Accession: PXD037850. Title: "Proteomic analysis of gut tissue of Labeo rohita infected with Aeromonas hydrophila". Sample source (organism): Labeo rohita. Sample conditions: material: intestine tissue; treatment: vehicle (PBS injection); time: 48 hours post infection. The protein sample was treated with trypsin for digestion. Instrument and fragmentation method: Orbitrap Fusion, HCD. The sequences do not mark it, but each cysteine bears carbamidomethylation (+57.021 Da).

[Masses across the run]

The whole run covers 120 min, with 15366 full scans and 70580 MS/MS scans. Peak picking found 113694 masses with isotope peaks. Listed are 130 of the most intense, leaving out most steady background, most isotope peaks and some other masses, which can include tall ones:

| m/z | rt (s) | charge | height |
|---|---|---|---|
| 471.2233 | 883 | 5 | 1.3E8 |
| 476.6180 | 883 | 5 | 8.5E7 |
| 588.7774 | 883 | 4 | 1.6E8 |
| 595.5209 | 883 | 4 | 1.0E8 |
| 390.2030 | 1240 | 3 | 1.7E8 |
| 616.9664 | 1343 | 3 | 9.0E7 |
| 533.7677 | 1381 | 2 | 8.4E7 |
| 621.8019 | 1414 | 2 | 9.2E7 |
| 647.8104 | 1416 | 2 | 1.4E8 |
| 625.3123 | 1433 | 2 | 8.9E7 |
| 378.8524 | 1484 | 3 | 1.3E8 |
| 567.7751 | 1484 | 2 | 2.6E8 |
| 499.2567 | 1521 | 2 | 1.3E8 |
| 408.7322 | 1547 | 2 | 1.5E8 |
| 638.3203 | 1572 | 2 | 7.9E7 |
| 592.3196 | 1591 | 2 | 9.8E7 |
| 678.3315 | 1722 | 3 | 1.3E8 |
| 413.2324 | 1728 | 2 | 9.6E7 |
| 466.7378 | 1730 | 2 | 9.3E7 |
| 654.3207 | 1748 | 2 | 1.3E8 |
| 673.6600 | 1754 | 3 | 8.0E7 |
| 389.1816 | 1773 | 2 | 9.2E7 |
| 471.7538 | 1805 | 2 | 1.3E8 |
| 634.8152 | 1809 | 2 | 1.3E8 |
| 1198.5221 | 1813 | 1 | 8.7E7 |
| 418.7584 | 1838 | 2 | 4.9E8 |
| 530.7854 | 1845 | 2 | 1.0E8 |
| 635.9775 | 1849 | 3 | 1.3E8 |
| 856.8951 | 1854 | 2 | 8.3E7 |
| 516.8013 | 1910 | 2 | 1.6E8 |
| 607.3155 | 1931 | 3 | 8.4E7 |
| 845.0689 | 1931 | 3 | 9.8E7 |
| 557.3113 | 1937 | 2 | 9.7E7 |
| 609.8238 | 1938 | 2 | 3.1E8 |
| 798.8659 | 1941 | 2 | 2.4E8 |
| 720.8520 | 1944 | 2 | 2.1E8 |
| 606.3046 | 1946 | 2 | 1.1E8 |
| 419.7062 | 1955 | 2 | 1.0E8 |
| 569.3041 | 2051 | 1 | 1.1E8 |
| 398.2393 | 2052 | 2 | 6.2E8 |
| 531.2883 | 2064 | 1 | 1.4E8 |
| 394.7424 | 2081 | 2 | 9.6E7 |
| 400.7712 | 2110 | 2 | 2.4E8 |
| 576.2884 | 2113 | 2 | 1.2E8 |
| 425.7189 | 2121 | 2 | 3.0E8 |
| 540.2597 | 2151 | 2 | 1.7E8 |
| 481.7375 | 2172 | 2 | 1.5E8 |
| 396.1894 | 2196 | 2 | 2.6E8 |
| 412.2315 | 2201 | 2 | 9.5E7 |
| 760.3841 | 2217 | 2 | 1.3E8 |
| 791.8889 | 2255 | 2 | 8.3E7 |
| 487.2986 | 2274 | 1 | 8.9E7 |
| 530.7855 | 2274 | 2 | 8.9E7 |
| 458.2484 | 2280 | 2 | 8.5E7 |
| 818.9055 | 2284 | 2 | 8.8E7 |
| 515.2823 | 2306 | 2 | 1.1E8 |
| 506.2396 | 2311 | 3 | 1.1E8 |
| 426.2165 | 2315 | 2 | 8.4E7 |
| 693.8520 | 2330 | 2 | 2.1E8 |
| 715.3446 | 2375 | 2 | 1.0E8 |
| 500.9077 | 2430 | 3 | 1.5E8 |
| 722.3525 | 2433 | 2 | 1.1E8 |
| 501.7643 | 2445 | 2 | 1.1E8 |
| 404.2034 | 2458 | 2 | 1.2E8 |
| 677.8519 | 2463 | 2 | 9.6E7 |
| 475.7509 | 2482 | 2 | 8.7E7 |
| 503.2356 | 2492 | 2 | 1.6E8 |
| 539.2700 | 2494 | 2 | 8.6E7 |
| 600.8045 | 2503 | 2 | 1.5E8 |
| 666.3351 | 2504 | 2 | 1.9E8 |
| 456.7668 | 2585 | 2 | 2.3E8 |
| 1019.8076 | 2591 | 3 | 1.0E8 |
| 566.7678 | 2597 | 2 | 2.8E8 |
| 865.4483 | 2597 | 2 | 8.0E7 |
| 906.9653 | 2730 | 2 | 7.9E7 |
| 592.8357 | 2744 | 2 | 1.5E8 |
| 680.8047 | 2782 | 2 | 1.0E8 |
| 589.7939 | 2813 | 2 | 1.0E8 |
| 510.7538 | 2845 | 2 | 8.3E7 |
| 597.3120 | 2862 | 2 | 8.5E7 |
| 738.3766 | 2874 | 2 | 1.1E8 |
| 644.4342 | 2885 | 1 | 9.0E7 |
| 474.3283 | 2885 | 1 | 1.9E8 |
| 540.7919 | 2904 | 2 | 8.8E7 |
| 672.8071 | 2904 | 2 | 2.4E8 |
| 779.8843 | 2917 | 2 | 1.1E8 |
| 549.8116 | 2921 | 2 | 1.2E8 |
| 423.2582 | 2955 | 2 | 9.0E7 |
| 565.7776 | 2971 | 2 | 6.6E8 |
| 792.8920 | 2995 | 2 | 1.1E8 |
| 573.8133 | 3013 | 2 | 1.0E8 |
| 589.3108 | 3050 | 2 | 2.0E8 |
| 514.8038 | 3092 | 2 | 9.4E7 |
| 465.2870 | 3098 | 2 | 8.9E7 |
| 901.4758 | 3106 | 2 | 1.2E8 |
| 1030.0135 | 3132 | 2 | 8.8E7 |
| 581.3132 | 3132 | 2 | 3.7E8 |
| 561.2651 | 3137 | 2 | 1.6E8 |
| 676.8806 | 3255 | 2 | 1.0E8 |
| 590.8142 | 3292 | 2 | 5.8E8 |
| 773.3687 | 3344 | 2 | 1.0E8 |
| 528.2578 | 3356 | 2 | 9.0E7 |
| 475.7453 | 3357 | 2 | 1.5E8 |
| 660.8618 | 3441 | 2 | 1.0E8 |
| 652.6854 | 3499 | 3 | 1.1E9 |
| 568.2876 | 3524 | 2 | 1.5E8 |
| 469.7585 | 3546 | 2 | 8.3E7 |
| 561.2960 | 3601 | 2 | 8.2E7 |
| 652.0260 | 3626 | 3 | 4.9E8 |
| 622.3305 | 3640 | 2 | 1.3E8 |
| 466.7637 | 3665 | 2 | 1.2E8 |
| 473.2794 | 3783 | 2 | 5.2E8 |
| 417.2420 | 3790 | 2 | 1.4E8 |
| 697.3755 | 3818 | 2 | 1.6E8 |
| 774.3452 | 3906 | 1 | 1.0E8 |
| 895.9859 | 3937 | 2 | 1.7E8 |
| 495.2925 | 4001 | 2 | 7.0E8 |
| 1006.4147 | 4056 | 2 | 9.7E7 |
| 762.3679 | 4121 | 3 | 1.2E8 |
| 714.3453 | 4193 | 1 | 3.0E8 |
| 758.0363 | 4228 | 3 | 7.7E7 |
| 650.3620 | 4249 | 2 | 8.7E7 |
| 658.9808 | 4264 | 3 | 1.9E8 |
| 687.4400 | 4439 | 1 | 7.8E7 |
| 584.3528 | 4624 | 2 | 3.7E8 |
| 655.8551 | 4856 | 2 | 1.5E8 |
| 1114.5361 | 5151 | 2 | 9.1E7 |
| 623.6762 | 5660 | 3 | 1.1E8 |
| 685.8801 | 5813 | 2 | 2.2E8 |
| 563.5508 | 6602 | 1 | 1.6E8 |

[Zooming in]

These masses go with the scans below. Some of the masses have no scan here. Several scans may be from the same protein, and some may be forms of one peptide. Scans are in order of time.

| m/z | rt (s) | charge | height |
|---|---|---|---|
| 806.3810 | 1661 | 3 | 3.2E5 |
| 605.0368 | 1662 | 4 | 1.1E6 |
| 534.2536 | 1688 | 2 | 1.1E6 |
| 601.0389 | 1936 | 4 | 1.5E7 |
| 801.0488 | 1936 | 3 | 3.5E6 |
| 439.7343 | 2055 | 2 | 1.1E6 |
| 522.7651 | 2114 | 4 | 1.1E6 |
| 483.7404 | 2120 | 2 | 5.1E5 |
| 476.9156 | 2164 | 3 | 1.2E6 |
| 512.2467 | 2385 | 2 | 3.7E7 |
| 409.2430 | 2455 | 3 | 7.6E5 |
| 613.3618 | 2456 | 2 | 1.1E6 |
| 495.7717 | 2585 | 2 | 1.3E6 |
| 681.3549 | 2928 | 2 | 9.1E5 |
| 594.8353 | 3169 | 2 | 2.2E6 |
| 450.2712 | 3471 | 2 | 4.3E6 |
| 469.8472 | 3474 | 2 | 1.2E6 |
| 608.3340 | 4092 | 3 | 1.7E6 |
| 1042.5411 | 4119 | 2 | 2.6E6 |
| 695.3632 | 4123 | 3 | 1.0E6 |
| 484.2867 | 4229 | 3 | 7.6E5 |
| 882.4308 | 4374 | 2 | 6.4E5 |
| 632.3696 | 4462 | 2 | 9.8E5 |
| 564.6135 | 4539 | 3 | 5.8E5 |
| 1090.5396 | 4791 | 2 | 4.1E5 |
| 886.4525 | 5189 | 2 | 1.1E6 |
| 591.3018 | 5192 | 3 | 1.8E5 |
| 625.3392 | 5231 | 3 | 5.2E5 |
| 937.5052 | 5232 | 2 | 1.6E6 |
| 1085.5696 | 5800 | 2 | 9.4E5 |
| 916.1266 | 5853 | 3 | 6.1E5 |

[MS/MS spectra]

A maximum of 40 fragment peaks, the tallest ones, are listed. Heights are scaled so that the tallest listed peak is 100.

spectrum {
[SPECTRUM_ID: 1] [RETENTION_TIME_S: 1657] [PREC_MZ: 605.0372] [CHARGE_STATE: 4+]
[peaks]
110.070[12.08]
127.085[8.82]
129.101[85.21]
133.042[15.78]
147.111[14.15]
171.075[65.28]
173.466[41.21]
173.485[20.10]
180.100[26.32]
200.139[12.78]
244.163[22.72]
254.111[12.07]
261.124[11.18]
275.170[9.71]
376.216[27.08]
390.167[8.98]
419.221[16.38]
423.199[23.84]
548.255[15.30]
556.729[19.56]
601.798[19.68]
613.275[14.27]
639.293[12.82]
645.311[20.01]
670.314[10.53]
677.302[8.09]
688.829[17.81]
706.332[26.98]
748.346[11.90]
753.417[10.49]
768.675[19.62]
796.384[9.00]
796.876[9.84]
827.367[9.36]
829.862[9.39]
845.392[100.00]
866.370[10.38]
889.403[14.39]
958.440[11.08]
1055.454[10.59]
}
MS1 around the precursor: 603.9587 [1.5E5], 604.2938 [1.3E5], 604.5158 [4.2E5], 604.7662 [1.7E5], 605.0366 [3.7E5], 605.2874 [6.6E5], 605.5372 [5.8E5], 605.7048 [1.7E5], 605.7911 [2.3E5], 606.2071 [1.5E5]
Interpreted peaks:
* 147.111 = y1 +K
* 275.170 = y3 +GA
* 376.216 = y4 +T
* 548.255 = y6 +GD
* 677.302 = y7 +E
* 748.346 = y8 +A
* 845.392 = y9 +P
* 423.199 = y9²⁺
* 601.798 = y13²⁺
* 645.311 = y14²⁺ +S
* 688.829 = y15²⁺ +S
* 796.384 = y18²⁺ +GGT
* 889.403 = y20²⁺ +GE
* 768.675 = y24³⁺
* 261.124 = b2 +LM(+15.99)
* 390.167 = b3 +E
* 129.101 = y1-H2O
* 200.139 = y2-H2O
* 180.100 = y4-NH3²⁺
* 110.070 = H immonium
Candidates, best first:
#1 LM(+15.99)ELHGEGGTSSGTAKPAEGDTGAK | secure, 99%

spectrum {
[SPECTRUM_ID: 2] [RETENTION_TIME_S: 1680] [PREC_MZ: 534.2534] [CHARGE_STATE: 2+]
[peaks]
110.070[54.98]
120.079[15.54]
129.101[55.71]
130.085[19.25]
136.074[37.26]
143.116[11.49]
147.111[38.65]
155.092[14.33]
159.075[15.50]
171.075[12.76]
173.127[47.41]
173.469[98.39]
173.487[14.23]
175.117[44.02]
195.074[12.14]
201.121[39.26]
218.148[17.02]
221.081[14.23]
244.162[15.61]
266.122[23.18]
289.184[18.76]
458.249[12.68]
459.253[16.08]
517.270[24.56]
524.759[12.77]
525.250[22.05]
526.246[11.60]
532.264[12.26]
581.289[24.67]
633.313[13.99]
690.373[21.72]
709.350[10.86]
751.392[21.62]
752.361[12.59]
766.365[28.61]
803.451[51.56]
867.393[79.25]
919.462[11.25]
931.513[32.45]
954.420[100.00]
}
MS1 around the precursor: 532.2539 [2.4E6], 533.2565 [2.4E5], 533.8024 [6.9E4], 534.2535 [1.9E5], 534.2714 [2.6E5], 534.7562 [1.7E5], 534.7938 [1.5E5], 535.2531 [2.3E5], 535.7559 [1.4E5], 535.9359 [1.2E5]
Interpreted peaks:
* 147.111 = y1 +K
* 218.148 = y2 +A
* 289.184 = y3 +A
* 532.264 = y5 +DQ
* 752.361 = y7 +GY
* 867.393 = y8 +D
* 954.420 = y9 +S
* 201.121 = b2 +IS
* 129.101 = y1-H2O
* 130.085 = y1-NH3
* 173.127 = a2
* 525.250 = p-H2O²⁺
* 136.074 = Y immonium
Candidates, best first:
#1 ISDGYDQAAK | secure, 99%

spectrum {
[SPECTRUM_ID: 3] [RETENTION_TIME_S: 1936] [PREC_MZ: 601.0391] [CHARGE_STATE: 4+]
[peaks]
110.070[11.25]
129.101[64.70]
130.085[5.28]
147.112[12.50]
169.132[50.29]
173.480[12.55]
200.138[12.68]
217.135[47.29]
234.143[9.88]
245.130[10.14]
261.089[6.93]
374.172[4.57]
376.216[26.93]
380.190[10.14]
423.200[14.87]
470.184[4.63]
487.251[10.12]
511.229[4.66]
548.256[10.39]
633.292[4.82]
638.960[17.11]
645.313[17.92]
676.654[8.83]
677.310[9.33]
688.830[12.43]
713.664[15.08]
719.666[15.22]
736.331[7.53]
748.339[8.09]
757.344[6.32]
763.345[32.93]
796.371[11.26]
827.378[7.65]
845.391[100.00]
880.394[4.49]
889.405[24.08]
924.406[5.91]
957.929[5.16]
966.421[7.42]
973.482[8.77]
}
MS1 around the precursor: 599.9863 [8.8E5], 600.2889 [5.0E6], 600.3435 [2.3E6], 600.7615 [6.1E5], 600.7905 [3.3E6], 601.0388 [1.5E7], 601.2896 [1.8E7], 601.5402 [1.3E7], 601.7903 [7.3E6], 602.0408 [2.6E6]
Against scan 1, the neutral mass is about 15.99 Da lighter. The peaks in common include that scan's y7, y8, y9, y9²⁺, y14²⁺, y15²⁺, y18²⁺ and y20²⁺. Shifted by that mass, divided by the ion's charge: scan 1's b2 to 245.130, b3 to 374.172, y24³⁺ to 763.345.
Interpreted peaks:
* 147.112 = y1 +K
* 376.216 = y4 +TGA
* 548.256 = y6 +GD
* 677.310 = y7 +E
* 748.339 = y8 +A
* 845.391 = y9 +P
* 423.200 = y9²⁺
* 973.482 = y10 +K
* 645.313 = y14²⁺
* 688.830 = y15²⁺ +S
* 796.371 = y18²⁺ +GGT
* 889.405 = y20²⁺ +GE
* 957.929 = y21²⁺ +H
* 638.960 = y21³⁺
* 676.654 = y22³⁺ +L
* 719.666 = y23³⁺ +E
* 763.345 = y24³⁺ +M
* 245.130 = b2 +LM
* 374.172 = b3 +E
* 487.251 = b4 +L
* 924.406 = b9
* 129.101 = y1-H2O
* 130.085 = y1-NH3
* 200.138 = y2-H2O
* 827.378 = y9-H2O
* 880.394 = y20-H2O²⁺
* 217.135 = a2
* 261.089 = int ME
* 380.190 = int ELH
* 470.184 = int PAEGD
* 511.229 = int MELH
* 110.070 = H immonium
Candidates, best first:
#1 LMELHGEGGTSSGTAKPAEGDTGAK | secure, 99%

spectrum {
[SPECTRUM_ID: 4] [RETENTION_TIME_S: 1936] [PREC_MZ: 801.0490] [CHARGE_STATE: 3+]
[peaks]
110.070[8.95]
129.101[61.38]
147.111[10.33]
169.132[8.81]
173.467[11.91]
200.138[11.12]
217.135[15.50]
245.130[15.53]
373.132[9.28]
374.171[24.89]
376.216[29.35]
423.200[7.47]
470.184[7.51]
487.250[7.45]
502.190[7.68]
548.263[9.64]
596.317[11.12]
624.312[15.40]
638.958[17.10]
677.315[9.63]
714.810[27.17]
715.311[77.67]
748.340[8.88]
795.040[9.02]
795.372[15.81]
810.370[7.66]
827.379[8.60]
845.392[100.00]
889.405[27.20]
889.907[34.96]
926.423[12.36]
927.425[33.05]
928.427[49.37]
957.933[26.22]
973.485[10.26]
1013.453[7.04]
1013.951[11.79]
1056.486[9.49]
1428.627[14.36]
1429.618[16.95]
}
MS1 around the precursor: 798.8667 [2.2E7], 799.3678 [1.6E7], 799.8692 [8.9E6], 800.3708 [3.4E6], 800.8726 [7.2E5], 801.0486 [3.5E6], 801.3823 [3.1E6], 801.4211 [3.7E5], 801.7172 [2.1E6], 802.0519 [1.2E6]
The same neutral mass as scan 3, in a different charge state and at about the same time. The peaks in common include that scan's y4, y6, y8, y9, y9²⁺, y10, y20²⁺ and y21²⁺.
Interpreted peaks:
* 147.111 = y1 +K
* 376.216 = y4 +TGA
* 548.263 = y6 +GD
* 748.340 = y8 +AE
* 845.392 = y9 +P
* 423.200 = y9²⁺
* 973.485 = y10 +K
* 889.405 = y20²⁺
* 957.933 = y21²⁺ +H
* 245.130 = b2 +LM
* 374.171 = b3 +E
* 487.250 = b4 +L
* 624.312 = b5 +H
* 810.370 = b7 +GE
* 1428.627 = b15
* 927.425 = b19²⁺
* 1013.453 = b21²⁺ +GD
* 129.101 = y1-H2O
* 200.138 = y2-H2O
* 827.379 = y9-H2O
* 217.135 = a2
* 596.317 = a5
* 795.040 = p-H2O³⁺
* 795.372 = p-NH3³⁺
* 373.132 = int AEGD
* 470.184 = int PAEGD
* 110.070 = H immonium
* 889.907 = y20²⁺ M+1
* 1013.951 = b21²⁺ M+1
Candidates, best first:
#1 LMELHGEGGTSSGTAKPAEGDTGAK | secure, 99%

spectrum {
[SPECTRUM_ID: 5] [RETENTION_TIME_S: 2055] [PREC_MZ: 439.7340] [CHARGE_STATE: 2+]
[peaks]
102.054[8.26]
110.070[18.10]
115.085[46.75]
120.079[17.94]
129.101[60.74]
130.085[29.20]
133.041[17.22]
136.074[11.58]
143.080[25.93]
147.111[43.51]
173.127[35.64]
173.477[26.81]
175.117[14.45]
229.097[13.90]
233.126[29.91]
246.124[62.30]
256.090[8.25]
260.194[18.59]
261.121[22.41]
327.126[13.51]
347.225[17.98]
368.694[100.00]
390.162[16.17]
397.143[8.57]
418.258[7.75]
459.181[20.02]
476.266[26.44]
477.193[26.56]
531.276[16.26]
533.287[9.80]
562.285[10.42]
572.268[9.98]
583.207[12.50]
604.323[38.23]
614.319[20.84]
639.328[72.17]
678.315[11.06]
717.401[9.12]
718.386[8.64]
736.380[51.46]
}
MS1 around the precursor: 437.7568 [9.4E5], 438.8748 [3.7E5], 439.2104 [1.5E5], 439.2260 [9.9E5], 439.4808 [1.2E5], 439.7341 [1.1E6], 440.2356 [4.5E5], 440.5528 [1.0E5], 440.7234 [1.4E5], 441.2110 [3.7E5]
Interpreted peaks:
* 147.111 = y1 +K
* 260.194 = y2 +I
* 347.225 = y3 +S
* 476.266 = y4 +E
* 639.328 = y5 +Y
* 736.380 = y6 +P
* 368.694 = y6²⁺
* 143.080 = b2 +AA
* 129.101 = y1-H2O
* 130.085 = y1-NH3
* 115.085 = a2
* 233.126 = int PY-CO
* 261.121 = int PY
* 390.162 = int PYE
* 477.193 = int PYES
* 102.054 = E immonium
* 136.074 = Y immonium
Candidates, best first:
#1 AAPYESIK | secure, 99%

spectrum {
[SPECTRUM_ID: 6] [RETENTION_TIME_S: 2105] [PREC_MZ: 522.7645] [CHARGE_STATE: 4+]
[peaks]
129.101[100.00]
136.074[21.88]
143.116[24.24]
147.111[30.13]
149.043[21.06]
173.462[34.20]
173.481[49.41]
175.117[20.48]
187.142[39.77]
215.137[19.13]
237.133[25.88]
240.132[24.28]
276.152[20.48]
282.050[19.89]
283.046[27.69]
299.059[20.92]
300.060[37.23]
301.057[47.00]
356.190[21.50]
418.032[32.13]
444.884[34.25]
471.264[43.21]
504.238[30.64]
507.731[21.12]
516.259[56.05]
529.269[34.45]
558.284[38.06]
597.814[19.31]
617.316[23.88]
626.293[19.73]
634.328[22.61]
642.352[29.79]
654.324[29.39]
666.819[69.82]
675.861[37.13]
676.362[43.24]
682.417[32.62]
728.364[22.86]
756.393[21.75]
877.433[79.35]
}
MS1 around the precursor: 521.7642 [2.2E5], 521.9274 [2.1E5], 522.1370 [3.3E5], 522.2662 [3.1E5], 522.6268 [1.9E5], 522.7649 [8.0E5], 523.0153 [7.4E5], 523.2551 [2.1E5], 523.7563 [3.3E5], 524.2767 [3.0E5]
Interpreted peaks:
* 175.117 = y1 +R
* 504.238 = y4 +EEA
* 617.316 = y5 +I
* 877.433 = y7 +PY
* 666.819 = y11²⁺
* 444.884 = y11³⁺
* 529.269 = b4
* 642.352 = b5 +I
* 756.393 = b6 +N
* 136.074 = Y immonium
Candidates, best first:
#1 KREDINPDDKPYIEEAR | probable, 90%

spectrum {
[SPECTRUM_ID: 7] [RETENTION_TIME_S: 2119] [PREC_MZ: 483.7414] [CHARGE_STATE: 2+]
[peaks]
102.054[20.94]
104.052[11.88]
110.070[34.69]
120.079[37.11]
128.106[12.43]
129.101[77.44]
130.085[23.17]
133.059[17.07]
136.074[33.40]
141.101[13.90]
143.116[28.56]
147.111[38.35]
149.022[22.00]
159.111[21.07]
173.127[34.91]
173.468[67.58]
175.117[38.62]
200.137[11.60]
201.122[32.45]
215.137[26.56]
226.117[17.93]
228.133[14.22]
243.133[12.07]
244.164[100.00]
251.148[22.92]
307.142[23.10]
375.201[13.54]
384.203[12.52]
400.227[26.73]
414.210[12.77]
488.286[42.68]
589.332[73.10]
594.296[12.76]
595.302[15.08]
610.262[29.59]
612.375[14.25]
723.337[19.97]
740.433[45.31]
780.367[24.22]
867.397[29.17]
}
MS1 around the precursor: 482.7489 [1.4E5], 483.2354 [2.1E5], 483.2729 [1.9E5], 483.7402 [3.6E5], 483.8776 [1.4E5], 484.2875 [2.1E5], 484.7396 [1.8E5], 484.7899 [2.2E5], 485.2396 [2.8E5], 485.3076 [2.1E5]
Interpreted peaks:
* 147.111 = y1 +K
* 307.142 = y2 +C
* 610.262 = y5 +ATM
* 780.367 = y7 +GI
* 867.397 = y8 +S
* 129.101 = y1-H2O
* 130.085 = y1-NH3
* 226.117 = b3-H2O
* 159.111 = a2
* 104.052 = M immonium
Candidates, best first:
#1 VSGIATMCK | secure, 99%

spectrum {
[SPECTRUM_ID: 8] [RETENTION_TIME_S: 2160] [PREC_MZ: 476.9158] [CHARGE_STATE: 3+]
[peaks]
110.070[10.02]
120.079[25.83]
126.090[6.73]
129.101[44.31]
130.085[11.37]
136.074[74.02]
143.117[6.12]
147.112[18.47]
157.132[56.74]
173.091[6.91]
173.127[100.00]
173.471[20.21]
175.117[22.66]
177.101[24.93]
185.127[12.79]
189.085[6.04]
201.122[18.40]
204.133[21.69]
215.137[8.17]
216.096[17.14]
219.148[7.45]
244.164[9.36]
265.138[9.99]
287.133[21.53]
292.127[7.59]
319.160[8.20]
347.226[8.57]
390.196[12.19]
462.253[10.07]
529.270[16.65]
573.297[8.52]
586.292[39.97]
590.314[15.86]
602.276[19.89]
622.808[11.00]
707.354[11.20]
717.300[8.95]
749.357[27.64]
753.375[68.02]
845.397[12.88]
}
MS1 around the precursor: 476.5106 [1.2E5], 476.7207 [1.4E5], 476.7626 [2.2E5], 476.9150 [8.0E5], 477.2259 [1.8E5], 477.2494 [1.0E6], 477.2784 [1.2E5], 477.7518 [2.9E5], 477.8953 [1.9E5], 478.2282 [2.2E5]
Interpreted peaks:
* 147.112 = y1 +K
* 204.133 = y2 +G
* 319.160 = y3 +N(+0.98)
* 390.196 = y4 +A
* 602.276 = y6 +PD
* 717.300 = y7 +D
* 845.397 = y8 +K
* 622.808 = y12²⁺
* 185.127 = b2 +AI
* 129.101 = y1-H2O
* 130.085 = y1-NH3
* 157.132 = a2
* 287.133 = int TNA
Candidates, best first:
#1 AITNAIKDPDAN(+0.98)GK | secure, 99%

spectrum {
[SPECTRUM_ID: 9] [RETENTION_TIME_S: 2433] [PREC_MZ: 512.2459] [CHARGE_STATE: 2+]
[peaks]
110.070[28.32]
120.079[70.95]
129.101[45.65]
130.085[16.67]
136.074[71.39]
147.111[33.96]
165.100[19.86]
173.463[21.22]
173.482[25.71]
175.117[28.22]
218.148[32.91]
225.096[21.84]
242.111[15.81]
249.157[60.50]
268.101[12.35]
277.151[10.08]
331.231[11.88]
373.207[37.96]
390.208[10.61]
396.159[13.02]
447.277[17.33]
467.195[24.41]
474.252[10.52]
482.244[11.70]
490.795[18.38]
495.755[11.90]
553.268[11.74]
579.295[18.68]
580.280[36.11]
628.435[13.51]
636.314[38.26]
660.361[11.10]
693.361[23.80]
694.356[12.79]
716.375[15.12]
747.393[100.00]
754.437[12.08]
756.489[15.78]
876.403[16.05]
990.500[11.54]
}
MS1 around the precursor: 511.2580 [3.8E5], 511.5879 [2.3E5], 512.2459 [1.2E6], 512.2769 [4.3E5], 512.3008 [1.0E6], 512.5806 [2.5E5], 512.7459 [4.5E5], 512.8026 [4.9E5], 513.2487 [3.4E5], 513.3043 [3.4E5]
Interpreted peaks:
* 147.111 = y1 +K
* 373.207 = y3 +PE
* 474.252 = y4 +T
* 716.375 = y6 +EL
* 876.403 = y7 +C
* 129.101 = y1-H2O
* 130.085 = y1-NH3
* 120.079 = F immonium
Candidates, best first:
#1 FCELTPEK | secure, 99%

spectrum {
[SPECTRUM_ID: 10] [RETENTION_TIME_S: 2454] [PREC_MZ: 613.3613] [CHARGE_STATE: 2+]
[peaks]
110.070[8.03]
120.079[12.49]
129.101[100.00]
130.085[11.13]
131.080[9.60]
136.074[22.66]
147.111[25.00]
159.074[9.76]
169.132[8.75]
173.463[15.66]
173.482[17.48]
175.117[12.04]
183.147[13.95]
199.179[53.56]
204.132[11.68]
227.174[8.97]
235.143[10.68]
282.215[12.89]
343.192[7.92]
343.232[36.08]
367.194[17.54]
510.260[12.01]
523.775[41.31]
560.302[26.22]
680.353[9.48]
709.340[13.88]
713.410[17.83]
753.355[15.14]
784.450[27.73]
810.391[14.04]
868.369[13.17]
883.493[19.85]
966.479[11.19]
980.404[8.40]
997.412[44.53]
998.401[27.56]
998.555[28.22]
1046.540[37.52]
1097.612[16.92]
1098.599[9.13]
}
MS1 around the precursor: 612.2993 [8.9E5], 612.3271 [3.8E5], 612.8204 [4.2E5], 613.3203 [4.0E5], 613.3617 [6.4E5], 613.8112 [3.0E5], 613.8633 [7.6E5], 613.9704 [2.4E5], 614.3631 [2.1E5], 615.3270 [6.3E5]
Interpreted peaks:
* 147.111 = y1 +K
* 343.232 = y3 +PV
* 713.410 = y7
* 784.450 = y8 +A
* 998.555 = y10 +DV
* 1097.612 = y11 +V
* 343.192 = b3 +KVD
* 883.493 = b9
* 129.101 = y1-H2O
* 130.085 = y1-NH3
Candidates, best first:
#1 KVDVAAAVEPVK | secure, 99%

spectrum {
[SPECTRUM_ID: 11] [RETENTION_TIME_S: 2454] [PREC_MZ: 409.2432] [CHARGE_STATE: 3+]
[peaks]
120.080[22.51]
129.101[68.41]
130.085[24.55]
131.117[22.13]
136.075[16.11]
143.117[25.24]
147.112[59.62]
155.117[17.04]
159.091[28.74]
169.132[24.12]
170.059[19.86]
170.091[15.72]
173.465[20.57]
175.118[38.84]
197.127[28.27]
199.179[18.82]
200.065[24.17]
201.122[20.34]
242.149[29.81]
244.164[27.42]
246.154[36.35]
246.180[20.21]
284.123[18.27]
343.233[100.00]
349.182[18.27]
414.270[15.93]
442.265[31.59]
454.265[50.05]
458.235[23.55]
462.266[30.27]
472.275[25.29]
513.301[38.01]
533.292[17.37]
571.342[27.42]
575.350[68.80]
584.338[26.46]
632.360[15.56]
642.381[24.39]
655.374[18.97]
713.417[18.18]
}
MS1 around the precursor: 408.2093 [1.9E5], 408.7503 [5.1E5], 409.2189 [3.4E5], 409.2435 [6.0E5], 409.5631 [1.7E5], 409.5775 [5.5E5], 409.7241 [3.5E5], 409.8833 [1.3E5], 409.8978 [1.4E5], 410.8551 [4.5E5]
The same neutral mass as scan 10, in a different charge state and at about the same time. The peaks in common include scan 10's y1, y3 and y7.
Interpreted peaks:
* 147.112 = y1 +K
* 246.180 = y2 +V
* 343.233 = y3 +P
* 472.275 = y4 +E
* 571.342 = y5 +V
* 642.381 = y6 +A
* 713.417 = y7 +A
* 442.265 = b4
* 513.301 = b5 +A
* 584.338 = b6 +A
* 655.374 = b7 +A
* 129.101 = y1-H2O
* 130.085 = y1-NH3
* 454.265 = y4-H2O
* 414.270 = a4
* 242.149 = int VAA
Candidates, best first:
#1 KVDVAAAVEPVK | secure, 99%

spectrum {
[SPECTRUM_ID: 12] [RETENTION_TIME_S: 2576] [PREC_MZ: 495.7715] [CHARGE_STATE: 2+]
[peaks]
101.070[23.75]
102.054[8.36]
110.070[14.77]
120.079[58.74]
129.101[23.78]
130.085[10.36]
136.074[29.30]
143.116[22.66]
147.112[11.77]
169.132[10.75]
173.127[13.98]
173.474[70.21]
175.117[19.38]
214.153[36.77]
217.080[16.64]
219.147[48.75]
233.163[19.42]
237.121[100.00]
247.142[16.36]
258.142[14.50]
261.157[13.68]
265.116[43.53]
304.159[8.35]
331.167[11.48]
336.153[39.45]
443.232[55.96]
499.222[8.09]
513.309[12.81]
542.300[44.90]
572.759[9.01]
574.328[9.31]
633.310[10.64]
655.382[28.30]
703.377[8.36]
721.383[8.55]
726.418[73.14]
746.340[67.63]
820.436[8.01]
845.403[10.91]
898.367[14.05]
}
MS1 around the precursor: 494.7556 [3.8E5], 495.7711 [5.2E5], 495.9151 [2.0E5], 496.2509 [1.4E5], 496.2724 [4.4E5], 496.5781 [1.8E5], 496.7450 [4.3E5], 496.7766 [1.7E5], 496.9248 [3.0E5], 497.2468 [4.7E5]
Interpreted peaks:
* 175.117 = y1 +R
* 443.232 = y4 +GPN
* 542.300 = y5 +V
* 655.382 = y6 +L
* 726.418 = y7 +A
* 265.116 = b2 +TY
* 336.153 = b3 +A
* 237.121 = a2
* 136.074 = Y immonium
Candidates, best first:
#1 TYALVGPNR | secure, 99%

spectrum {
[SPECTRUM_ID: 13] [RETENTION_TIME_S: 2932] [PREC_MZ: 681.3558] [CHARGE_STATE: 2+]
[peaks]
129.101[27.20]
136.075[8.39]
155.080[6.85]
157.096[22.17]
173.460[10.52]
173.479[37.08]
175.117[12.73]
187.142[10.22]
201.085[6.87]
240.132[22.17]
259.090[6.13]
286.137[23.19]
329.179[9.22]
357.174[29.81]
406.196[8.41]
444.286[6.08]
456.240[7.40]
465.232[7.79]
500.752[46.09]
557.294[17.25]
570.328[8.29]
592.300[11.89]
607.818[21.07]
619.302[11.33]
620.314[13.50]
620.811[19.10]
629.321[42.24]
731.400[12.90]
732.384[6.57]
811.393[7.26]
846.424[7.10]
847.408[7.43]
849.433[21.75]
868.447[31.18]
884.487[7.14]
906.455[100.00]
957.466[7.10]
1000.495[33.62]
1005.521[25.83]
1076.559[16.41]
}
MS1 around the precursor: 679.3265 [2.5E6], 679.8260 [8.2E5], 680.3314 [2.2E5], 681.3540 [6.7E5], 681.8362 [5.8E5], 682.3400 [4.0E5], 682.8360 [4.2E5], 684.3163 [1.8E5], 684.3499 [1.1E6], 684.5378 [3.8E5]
Interpreted peaks:
* 175.117 = y1 +R
* 406.196 = y4 +SGS
* 592.300 = y6 +SV
* 849.433 = y9 +GSL
* 906.455 = y10 +G
* 1005.521 = y11 +V
* 1076.559 = y12 +A
* 157.096 = b2 +GV
* 286.137 = b3 +E
* 357.174 = b4 +A
* 456.240 = b5 +V
* 129.101 = a2
* 329.179 = a4
* 201.085 = int EA
Candidates, best first:
#1 GVEAVGGSLSVSGSR | secure, 99%

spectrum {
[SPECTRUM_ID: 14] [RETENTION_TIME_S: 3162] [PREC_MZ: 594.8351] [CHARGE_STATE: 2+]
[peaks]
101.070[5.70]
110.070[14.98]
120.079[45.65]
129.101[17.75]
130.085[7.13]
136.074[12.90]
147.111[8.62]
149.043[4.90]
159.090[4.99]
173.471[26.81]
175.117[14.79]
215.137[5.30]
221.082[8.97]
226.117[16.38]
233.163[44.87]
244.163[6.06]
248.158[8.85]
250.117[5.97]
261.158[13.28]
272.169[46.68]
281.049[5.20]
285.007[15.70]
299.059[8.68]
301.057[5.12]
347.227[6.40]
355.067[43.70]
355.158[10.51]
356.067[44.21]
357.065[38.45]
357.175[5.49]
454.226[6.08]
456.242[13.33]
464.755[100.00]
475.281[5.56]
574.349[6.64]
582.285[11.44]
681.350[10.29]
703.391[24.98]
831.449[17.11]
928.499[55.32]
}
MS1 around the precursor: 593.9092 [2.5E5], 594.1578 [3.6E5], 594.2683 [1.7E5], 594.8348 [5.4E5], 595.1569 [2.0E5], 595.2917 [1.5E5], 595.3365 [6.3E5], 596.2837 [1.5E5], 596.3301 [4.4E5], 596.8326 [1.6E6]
Interpreted peaks:
* 147.111 = y1 +K
* 248.158 = y2 +T
* 347.227 = y3 +V
* 475.281 = y4 +Q
* 574.349 = y5 +V
* 703.391 = y6 +E
* 831.449 = y7 +Q
* 928.499 = y8 +P
* 464.755 = y8²⁺
* 261.158 = b2 +FL
* 129.101 = y1-H2O
* 130.085 = y1-NH3
* 456.242 = y8-NH3²⁺
* 233.163 = a2
* 226.117 = int PQ
* 355.158 = int PQE
* 357.175 = int QEV
* 454.226 = int PQEV
* 582.285 = int PQEVQ
* 681.350 = int PQEVQV
* 101.070 = Q immonium
* 120.079 = F immonium
Candidates, best first:
#1 FLPQEVQVTK | secure, 99%

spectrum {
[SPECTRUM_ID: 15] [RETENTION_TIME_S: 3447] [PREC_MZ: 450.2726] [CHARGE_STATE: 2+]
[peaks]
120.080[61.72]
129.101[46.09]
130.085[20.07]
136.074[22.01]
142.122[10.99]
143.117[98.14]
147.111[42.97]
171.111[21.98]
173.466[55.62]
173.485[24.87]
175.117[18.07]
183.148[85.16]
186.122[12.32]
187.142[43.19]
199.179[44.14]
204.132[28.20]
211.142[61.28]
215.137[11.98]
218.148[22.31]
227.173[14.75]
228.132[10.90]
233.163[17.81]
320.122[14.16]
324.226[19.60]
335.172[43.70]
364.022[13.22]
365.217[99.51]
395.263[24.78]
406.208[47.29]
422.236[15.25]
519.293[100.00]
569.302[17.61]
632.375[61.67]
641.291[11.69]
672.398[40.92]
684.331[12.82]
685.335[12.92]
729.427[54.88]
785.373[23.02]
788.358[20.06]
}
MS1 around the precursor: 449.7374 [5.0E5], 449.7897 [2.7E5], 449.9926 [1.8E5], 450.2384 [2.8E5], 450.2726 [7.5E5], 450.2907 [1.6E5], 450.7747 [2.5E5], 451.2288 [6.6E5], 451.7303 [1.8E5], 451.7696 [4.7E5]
Interpreted peaks:
* 147.111 = y1 +K
* 204.132 = y2 +G
* 335.172 = y3 +M
* 406.208 = y4 +A
* 519.293 = y5 +I
* 632.375 = y6 +L
* 729.427 = y7 +P
* 365.217 = y7²⁺
* 171.111 = b2 +AV
* 129.101 = y1-H2O
* 130.085 = y1-NH3
* 186.122 = y2-H2O
* 143.117 = a2
* 183.148 = int PL-CO
* 199.179 = int LI-CO
* 211.142 = int PL
* 227.173 = int LI
* 324.226 = int PLI
* 395.263 = int PLIA
Candidates, best first:
#1 AVPLIAMGK | secure, 99%

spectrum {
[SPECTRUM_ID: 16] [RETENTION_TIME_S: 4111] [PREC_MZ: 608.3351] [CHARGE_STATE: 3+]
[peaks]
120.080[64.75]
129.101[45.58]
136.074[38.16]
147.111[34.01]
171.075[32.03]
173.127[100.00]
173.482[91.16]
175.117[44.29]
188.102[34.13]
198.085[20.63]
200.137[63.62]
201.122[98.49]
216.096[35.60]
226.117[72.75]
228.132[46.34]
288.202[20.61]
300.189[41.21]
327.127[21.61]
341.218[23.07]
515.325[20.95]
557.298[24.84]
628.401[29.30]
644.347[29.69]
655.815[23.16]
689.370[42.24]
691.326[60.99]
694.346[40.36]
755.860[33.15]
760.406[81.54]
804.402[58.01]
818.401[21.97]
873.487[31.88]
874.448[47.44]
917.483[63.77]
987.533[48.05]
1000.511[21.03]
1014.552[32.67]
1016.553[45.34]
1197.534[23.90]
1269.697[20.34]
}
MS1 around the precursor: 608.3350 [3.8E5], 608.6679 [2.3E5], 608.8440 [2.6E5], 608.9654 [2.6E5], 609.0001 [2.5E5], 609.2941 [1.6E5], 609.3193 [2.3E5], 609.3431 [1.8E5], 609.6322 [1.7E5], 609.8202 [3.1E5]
Interpreted peaks:
* 147.111 = y1 +K
* 644.347 = y6
* 1000.511 = y9 +ENL
* 557.298 = y10²⁺ +I
* 1269.697 = y12 +GV
* 216.096 = b2 +QS
* 129.101 = y1-H2O
* 198.085 = b2-H2O
* 188.102 = a2
* 120.080 = F immonium
Candidates, best first:
#1 QSPQIGVIENLHAAAFK | probable, 90%
Looks chimeric with: SLVLLDVSENK/2 at m/z 608.84, with b2 201.122, b3 300.189, y7 804.402, y8 917.483, y9 1016.553

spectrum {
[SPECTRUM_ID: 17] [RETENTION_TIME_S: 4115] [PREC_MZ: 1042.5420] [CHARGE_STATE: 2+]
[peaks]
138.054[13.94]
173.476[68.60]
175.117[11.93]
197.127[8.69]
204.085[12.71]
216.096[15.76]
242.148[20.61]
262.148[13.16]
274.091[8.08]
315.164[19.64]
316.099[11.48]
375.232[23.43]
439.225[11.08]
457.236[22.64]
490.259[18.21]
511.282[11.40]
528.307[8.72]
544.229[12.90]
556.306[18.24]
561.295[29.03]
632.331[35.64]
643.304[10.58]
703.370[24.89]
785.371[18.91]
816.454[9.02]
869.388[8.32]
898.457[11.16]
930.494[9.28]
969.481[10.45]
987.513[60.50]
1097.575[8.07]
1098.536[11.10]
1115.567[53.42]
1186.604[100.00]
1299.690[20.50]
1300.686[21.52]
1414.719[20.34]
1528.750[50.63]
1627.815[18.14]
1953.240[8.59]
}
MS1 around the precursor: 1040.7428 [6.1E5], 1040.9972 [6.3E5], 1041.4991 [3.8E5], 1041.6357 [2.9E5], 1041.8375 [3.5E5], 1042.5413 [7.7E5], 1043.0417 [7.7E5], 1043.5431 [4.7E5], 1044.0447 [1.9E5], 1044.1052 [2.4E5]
Interpreted peaks:
* 175.117 = y1 +R
* 262.148 = y2 +S
* 375.232 = y3 +L
* 490.259 = y4 +D
* 561.295 = y5 +A
* 632.331 = y6 +A
* 703.370 = y7 +A
* 816.454 = y8 +L
* 930.494 = y9 +N
* 987.513 = y10 +G
* 1115.567 = y11 +Q
* 1186.604 = y12 +A
* 1299.690 = y13 +I
* 1414.719 = y14 +D
* 1528.750 = y15 +N
* 1627.815 = y16 +V
* 242.148 = b3 +AAV
* 457.236 = b5 +SQ
* 556.306 = b6 +V
* 785.371 = b8 +ND
* 898.457 = b9 +I
* 969.481 = b10 +A
* 1098.536 = y11-NH3
* 439.225 = b5-H2O
* 528.307 = a6
* 216.096 = int SQ
* 315.164 = int VSQ
* 1300.686 = y13 M+1
Candidates, best first:
#1 AAVSQVNDIAQGNLAAADLSR | secure, 99%

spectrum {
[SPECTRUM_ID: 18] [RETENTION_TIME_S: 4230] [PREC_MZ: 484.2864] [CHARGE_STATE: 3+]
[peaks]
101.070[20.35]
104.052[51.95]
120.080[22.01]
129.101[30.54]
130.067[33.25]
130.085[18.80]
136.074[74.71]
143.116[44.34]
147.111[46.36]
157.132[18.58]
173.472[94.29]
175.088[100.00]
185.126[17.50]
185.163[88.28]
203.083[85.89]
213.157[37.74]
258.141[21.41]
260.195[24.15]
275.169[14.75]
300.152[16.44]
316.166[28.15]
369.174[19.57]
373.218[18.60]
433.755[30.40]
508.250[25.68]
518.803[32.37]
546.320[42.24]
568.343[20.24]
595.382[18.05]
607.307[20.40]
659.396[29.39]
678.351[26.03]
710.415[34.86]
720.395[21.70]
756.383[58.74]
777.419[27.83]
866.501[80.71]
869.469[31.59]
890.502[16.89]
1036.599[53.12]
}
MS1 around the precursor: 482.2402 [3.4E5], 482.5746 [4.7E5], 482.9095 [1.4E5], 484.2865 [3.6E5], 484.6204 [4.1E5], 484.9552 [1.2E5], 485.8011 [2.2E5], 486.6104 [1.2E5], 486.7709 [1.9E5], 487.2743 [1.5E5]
Interpreted peaks:
* 147.111 = y1 +K
* 260.195 = y2 +L
* 595.382 = y5 +HVV
* 710.415 = y6 +D
* 866.501 = y8 +GV
* 433.755 = y8²⁺
* 1036.599 = y10 +GL
* 518.803 = y10²⁺
* 568.343 = y11²⁺ +V
* 203.083 = b2 +MA
* 316.166 = b3 +L
* 129.101 = y1-H2O
* 130.085 = y1-NH3
* 175.088 = a2
* 157.132 = int AL-CO
* 185.126 = int AL
* 185.163 = int LV-CO
* 213.157 = int LV
* 104.052 = M immonium
Candidates, best first:
#1 MALVGLGVDHVVLK | secure, 99%

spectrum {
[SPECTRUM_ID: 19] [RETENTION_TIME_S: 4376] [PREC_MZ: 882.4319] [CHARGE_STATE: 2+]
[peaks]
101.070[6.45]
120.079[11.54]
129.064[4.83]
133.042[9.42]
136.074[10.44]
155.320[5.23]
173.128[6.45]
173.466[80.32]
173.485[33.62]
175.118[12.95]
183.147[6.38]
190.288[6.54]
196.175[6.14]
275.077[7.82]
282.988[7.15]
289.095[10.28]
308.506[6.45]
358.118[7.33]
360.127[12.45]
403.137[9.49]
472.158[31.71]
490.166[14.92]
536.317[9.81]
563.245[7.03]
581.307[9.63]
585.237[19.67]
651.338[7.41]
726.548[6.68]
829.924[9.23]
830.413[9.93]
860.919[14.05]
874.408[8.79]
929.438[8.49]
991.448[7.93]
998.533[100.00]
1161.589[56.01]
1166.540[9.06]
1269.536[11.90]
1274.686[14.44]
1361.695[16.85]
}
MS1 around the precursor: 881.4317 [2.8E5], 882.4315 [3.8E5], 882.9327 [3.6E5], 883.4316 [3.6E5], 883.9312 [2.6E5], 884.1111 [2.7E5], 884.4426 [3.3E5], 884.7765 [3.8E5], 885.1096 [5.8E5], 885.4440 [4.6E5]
Interpreted peaks:
* 175.118 = y1 +R
* 536.317 = y4 +VYV
* 651.338 = y5 +D
* 998.533 = y8 +PLH
* 1161.589 = y9 +Y
* 581.307 = y9²⁺
* 1274.686 = y10 +I
* 1361.695 = y11 +S
* 275.077 = b2 +(+43.01)-AC
* 403.137 = b3 +Q
* 490.166 = b4 +S
* 472.158 = b4-H2O
* 585.237 = b5-H2O
* 289.095 = int CQ
* 101.070 = Q immonium
* 133.042 = C(cam) immonium
* 136.074 = Y immonium
Candidates, best first:
#1 (+43.01)-ACQSIYPLHDVYVR | probable, 90%

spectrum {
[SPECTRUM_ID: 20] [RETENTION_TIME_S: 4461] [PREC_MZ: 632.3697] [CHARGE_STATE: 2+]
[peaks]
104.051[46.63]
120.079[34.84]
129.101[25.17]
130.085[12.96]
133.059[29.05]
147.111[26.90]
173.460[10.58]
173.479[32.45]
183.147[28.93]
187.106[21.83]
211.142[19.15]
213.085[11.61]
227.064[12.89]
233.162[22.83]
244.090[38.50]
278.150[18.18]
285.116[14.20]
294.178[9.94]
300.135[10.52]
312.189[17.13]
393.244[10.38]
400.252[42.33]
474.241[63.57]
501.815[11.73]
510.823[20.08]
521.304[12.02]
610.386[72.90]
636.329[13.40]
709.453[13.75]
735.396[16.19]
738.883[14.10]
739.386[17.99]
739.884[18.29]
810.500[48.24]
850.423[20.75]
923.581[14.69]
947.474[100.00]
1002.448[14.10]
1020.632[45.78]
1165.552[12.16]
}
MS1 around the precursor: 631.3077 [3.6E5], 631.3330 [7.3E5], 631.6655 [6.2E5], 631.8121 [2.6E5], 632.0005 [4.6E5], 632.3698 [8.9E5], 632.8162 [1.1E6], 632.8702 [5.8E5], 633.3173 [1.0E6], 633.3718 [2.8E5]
Interpreted peaks:
* 147.111 = y1 +K
* 400.252 = y4 +PGV
* 610.386 = y6 +PL
* 709.453 = y7 +V
* 810.500 = y8 +T
* 923.581 = y9 +L
* 1020.632 = y10 +P
* 510.823 = y10²⁺
* 244.090 = b2 +DQ
* 129.101 = y1-H2O
* 130.085 = y1-NH3
* 501.815 = y10-H2O²⁺
* 227.064 = b2-NH3
* 636.329 = b6-H2O
* 294.178 = int PLT-H2O
* 312.189 = int PLT
Candidates, best first:
#1 DQPLTVPLPGVK | secure, 99%
Looks chimeric with: VSMPDVDFNLK/2 at m/z 632.82, with b2 187.106, y4 521.304, y6 735.396, y7 850.423, y8 947.474

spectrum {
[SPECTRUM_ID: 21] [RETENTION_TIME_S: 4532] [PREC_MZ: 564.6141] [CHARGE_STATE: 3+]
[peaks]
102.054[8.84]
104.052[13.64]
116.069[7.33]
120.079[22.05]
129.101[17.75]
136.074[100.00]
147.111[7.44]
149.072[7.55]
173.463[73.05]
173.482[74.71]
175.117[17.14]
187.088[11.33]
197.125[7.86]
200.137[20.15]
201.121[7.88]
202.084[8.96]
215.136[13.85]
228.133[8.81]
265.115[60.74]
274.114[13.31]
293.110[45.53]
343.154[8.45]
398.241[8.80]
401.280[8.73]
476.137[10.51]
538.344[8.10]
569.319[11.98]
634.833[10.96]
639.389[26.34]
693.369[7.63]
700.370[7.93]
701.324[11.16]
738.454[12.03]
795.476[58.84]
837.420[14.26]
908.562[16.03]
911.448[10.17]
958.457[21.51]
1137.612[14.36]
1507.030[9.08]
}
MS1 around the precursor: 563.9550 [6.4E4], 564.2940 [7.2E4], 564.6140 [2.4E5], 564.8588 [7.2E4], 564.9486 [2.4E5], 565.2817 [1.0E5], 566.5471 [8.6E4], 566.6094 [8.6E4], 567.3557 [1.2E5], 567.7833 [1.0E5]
Interpreted peaks:
* 175.117 = y1 +R
* 401.280 = y3 +LL
* 538.344 = y4 +H
* 639.389 = y5 +T
* 738.454 = y6 +V
* 795.476 = y7 +G
* 398.241 = y7²⁺
* 908.562 = y8 +L
* 1137.612 = y10 +DN
* 569.319 = y10²⁺
* 634.833 = y11²⁺ +M
* 700.370 = y12²⁺ +M
* 293.110 = b2 +YE
* 265.115 = a2
* 200.137 = int NL-CO
* 201.121 = int VT
* 228.133 = int NL
* 102.054 = E immonium
* 104.052 = M immonium
* 136.074 = Y immonium
Candidates, best first:
#1 YEMMDNLGVTHLLR | secure, 99%

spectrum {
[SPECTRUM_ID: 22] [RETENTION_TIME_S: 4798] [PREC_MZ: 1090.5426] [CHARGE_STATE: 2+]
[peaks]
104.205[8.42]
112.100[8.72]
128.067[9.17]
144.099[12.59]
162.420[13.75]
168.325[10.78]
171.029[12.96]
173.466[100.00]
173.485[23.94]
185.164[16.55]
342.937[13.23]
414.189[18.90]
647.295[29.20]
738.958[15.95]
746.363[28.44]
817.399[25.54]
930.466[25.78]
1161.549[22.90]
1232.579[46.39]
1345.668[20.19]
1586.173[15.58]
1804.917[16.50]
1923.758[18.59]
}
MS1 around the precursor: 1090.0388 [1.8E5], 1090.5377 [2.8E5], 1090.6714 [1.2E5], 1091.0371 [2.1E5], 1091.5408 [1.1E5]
Interpreted peaks:
* 647.295 = y6
* 746.363 = y7 +V
* 817.399 = y8 +A
* 1161.549 = y11 +CAL
* 1232.579 = y12 +A
* 1345.668 = y13 +I
* 185.164 = a2
Candidates, best first:
#1 IVYGGGASEIACALAVNEAADK at M+1 | probable, 90%

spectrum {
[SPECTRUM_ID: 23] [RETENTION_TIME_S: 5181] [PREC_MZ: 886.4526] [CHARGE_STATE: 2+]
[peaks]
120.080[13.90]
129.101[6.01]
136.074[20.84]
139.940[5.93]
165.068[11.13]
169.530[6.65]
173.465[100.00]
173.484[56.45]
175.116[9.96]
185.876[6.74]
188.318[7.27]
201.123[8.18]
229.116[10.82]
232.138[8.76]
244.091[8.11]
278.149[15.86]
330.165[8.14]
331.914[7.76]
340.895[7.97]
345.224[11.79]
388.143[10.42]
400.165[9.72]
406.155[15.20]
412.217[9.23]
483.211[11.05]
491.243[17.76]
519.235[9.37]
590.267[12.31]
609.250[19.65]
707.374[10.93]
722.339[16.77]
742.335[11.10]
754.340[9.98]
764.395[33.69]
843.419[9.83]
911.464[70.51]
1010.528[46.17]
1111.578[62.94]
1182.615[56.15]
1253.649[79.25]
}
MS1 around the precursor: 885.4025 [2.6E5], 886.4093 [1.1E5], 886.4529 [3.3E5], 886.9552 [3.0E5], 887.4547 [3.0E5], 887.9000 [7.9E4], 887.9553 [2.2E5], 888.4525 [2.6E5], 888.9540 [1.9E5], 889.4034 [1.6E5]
Interpreted peaks:
* 175.116 = y1 +R
* 232.138 = y2 +G
* 345.224 = y3 +L
* 707.374 = y7
* 764.395 = y8 +G
* 911.464 = y9 +F
* 1010.528 = y10 +V
* 1111.578 = y11 +T
* 1182.615 = y12 +A
* 1253.649 = y13 +A
* 406.155 = b5
* 519.235 = b6 +I
* 590.267 = b7 +A
* 244.091 = b3-H2O
* 388.143 = b5-H2O
* 843.419 = b10-H2O
* 491.243 = a6
* 201.123 = int TV
* 120.080 = F immonium
Candidates, best first:
#1 SSSSGIAATVFGGTGFLGR | secure, 99%

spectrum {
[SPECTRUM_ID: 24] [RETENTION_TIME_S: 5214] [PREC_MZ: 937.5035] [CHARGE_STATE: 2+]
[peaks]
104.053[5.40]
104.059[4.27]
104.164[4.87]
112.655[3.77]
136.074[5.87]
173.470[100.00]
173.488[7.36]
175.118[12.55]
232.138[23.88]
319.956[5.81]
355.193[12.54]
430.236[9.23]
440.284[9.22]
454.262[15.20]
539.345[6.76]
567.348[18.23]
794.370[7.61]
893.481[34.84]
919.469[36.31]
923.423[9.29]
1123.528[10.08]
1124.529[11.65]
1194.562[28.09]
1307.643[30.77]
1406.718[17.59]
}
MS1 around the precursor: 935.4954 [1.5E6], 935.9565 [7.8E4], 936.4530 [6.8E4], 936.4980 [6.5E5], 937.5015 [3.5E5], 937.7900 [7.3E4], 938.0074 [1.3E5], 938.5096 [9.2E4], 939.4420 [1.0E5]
Interpreted peaks:
* 175.118 = y1 +R
* 430.236 = y4 +PAS
* 794.370 = y7 +NYS
* 923.423 = y8 +E
* 1123.528 = y10 +SL
* 1194.562 = y11 +A
* 1307.643 = y12 +I
* 1406.718 = y13 +V
* 355.193 = b4
* 567.348 = b6 +LV
* 454.262 = int PSGLV
* 136.074 = Y immonium
* 1124.529 = y10 M+1
Candidates, best first:
#1 LPSGLVIASLENYSPASR | secure, 99%

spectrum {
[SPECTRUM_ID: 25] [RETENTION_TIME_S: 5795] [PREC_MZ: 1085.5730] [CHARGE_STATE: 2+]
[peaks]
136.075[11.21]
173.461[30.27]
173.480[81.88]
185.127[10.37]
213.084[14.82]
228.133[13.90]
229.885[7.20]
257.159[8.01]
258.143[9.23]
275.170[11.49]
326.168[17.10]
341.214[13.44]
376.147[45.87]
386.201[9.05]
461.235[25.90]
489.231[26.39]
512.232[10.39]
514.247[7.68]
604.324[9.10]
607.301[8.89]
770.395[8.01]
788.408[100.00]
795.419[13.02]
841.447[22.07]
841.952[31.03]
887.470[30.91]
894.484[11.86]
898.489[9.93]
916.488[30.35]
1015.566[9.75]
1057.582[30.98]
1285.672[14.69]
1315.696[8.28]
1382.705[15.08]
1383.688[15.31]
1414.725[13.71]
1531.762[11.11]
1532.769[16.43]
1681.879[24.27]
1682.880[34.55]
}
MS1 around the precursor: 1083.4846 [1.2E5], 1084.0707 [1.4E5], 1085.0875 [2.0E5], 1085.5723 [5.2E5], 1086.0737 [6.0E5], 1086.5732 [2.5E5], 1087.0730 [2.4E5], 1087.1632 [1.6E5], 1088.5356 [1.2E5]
Interpreted peaks:
* 275.170 = y2 +QK
* 604.324 = y5 +SIE
* 788.408 = y7 +PS
* 887.470 = y8 +V
* 1057.582 = y10 +GI
* 1414.725 = y13 +EDL
* 1681.879 = y16 +PGL
* 841.447 = y16²⁺
* 376.147 = b3 +YPD
* 489.231 = b4 +L
* 1382.705 = b13
* 257.159 = y2-H2O
* 258.143 = y2-NH3
* 386.201 = y3-H2O
* 770.395 = y7-H2O
* 461.235 = a4
* 213.084 = int PD
* 326.168 = int PDL
* 512.232 = int PGLED
* 514.247 = int PSSIE
* 136.075 = Y immonium
* 841.952 = y16²⁺ M+1
* 1682.880 = y16 M+1
Candidates, best first:
#1 YPDLPGLEDLGIVPSSIEQK | probable, 90%

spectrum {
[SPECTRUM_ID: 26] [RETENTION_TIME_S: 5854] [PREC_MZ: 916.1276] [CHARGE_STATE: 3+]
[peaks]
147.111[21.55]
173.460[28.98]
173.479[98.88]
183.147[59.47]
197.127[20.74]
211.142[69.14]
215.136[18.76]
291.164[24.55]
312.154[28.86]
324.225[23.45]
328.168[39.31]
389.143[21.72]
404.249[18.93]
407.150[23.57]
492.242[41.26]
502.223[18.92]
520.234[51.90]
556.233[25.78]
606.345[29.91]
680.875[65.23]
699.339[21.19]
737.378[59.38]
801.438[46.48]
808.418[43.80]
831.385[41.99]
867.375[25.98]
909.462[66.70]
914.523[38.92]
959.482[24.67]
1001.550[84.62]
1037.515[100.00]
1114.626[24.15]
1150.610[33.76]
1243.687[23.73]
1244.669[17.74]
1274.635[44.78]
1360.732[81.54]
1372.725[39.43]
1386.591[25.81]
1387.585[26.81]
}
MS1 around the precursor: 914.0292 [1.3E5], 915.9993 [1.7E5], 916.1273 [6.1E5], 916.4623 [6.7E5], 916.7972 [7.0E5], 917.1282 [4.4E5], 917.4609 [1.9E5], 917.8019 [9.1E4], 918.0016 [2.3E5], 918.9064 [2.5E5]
Interpreted peaks:
* 147.111 = y1 +K
* 291.164 = y3 +GS
* 404.249 = y4 +L
* 606.345 = y6 +TT
* 737.378 = y7 +M
* 808.418 = y8 +A
* 909.462 = y9 +T
* 1037.515 = y10 +Q
* 1150.610 = y11 +I
* 1360.732 = y13 +PL
* 680.875 = y13²⁺
* 520.234 = b5
* 831.385 = b8 +PVD
* 1386.591 = b13
* 502.223 = b5-H2O
* 492.242 = a5
* 183.147 = int PL-CO
* 197.127 = int PV
* 211.142 = int PL
* 312.154 = int PVD
* 324.225 = int PLI
* 407.150 = int GDSF
* 556.233 = int PNNTE
* 1387.585 = b13 M+1
Candidates, best first:
#1 IGDSFPVDPNNTEPLIQTAMTTLGSK | probable, 90%
Looks chimeric with: LTMLEELSLAENQLVK/2 at m/z 916.00, with b2 215.136, y7 801.438, y8 914.523, y9 1001.550, y11 1243.687, y12 1372.725

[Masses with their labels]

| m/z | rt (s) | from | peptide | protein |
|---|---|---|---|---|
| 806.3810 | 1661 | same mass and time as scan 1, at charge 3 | LM(+15.99)ELHGEGGTSSGTAKPAEGDTGAK | RPS3A |
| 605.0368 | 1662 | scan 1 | LM(+15.99)ELHGEGGTSSGTAKPAEGDTGAK | RPS3A |
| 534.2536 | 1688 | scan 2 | ISDGYDQAAK | T-complex protein 1 subunit epsilon (A0ABQ8LF92) |
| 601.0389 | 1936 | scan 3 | LMELHGEGGTSSGTAKPAEGDTGAK | RPS3A |
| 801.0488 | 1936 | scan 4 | LMELHGEGGTSSGTAKPAEGDTGAK | RPS3A |
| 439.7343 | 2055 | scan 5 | AAPYESIK | Mitochondrial (A0A498LQL0) |
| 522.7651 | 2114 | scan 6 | KREDINPDDKPYIEEAR | T-complex protein 1 subunit epsilon (A0ABQ8LF92) |
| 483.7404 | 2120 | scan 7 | VSGIATMCK | Mitochondrial (A0A498LQL0) |
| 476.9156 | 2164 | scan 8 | AITNAIKDPDAN(+0.98)GK | NADH dehydrogenase [ubiquinone] 1 alpha subcomplex subunit 9, mitochondrial (A0A498MTT4) |
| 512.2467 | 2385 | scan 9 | FCELTPEK | T-complex protein 1 subunit epsilon (A0ABQ8LF92) |
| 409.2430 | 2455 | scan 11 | KVDVAAAVEPVK | Cytochrome b-c1 complex subunit 2, mitochondrial (A0ABQ8MA21) |
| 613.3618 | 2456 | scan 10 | KVDVAAAVEPVK | Cytochrome b-c1 complex subunit 2, mitochondrial (A0ABQ8MA21) |
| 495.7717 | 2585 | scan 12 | TYALVGPNR | NADH dehydrogenase [ubiquinone] 1 alpha subcomplex subunit 9, mitochondrial (A0A498MTT4) |
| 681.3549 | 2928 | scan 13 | GVEAVGGSLSVSGSR | Cytochrome b-c1 complex subunit 2, mitochondrial (A0ABQ8MA21) |
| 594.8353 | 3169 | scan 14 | FLPQEVQVTK | a variant or close relative of Cytochrome b-c1 complex subunit 2, mitochondrial (A0ABQ8MA21) |
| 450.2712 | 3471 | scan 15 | AVPLIAMGK | NADH dehydrogenase [ubiquinone] 1 alpha subcomplex subunit 9, mitochondrial (A0A498MTT4) |
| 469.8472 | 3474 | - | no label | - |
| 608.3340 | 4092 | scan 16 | QSPQIGVIENLHAAAFK | Cytochrome b-c1 complex subunit 2, mitochondrial (A0ABQ8MA21) |
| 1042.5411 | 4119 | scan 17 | AAVSQVNDIAQGNLAAADLSR | Cytochrome b-c1 complex subunit 2, mitochondrial (A0ABQ8MA21) |
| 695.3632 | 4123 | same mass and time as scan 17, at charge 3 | AAVSQVNDIAQGNLAAADLSR | Cytochrome b-c1 complex subunit 2, mitochondrial (A0ABQ8MA21) |
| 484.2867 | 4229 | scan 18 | MALVGLGVDHVVLK | Cytochrome b-c1 complex subunit 2, mitochondrial (A0ABQ8MA21) |
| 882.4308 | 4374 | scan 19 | (+43.01)-ACQSIYPLHDVYVR | RPS3A |
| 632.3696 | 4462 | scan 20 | DQPLTVPLPGVK | Cytochrome b-c1 complex subunit 2, mitochondrial (A0ABQ8MA21) |
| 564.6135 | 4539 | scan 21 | YEMMDNLGVTHLLR | Cytochrome b-c1 complex subunit 2, mitochondrial (A0ABQ8MA21) |
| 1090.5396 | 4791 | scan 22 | IVYGGGASEIACALAVNEAADK at M+1 | T-complex protein 1 subunit epsilon (A0ABQ8LF92) |
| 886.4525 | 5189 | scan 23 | SSSSGIAATVFGGTGFLGR | NADH dehydrogenase [ubiquinone] 1 alpha subcomplex subunit 9, mitochondrial (A0A498MTT4) |
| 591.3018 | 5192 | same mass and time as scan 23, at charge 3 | SSSSGIAATVFGGTGFLGR | NADH dehydrogenase [ubiquinone] 1 alpha subcomplex subunit 9, mitochondrial (A0A498MTT4) |
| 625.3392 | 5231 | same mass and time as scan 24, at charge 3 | LPSGLVIASLENYSPASR | Cytochrome b-c1 complex subunit 2, mitochondrial (A0ABQ8MA21) |
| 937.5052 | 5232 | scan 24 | LPSGLVIASLENYSPASR | Cytochrome b-c1 complex subunit 2, mitochondrial (A0ABQ8MA21) |
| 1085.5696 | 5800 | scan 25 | YPDLPGLEDLGIVPSSIEQK | NADH dehydrogenase [ubiquinone] 1 alpha subcomplex subunit 9, mitochondrial (A0A498MTT4) |
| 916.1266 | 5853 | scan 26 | IGDSFPVDPNNTEPLIQTAMTTLGSK | T-complex protein 1 subunit epsilon (A0ABQ8LF92) |

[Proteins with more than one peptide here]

- Scans 1, 3, 4 and 19: 2 peptides of Small ribosomal subunit protein eS1 (RPS3A, A0A498LV15). These scans cover residues 200-213 and 228-252 of its 267 residues.
- Scans 2, 6, 9, 22 and 26: 5 peptides of T-complex protein 1 subunit epsilon (H4Q32_020251, A0ABQ8LF92). These scans cover residues 133-142, 151-176, 345-352, 418-439 and 710-726 of its 737 residues.
- Scans 5 and 7: 2 peptides of Mitochondrial (ROHU_031115, A0A498LQL0). These scans cover residues 65-73 and 125-132 of its 364 residues.
- Scans 8, 12, 15, 23 and 25: 5 peptides of NADH dehydrogenase [ubiquinone] 1 alpha subcomplex subunit 9, mitochondrial (ROHU_022475, A0A498MTT4). These scans cover residues 650-668, 827-835, 850-872 and 931-950 of its 979 residues.
- Scans 10, 11, 13, 14, 16, 17, 18, 20, 21 and 24: 9 peptides of Cytochrome b-c1 complex subunit 2, mitochondrial (H4Q32_016828, A0ABQ8MA21) or of its close relatives.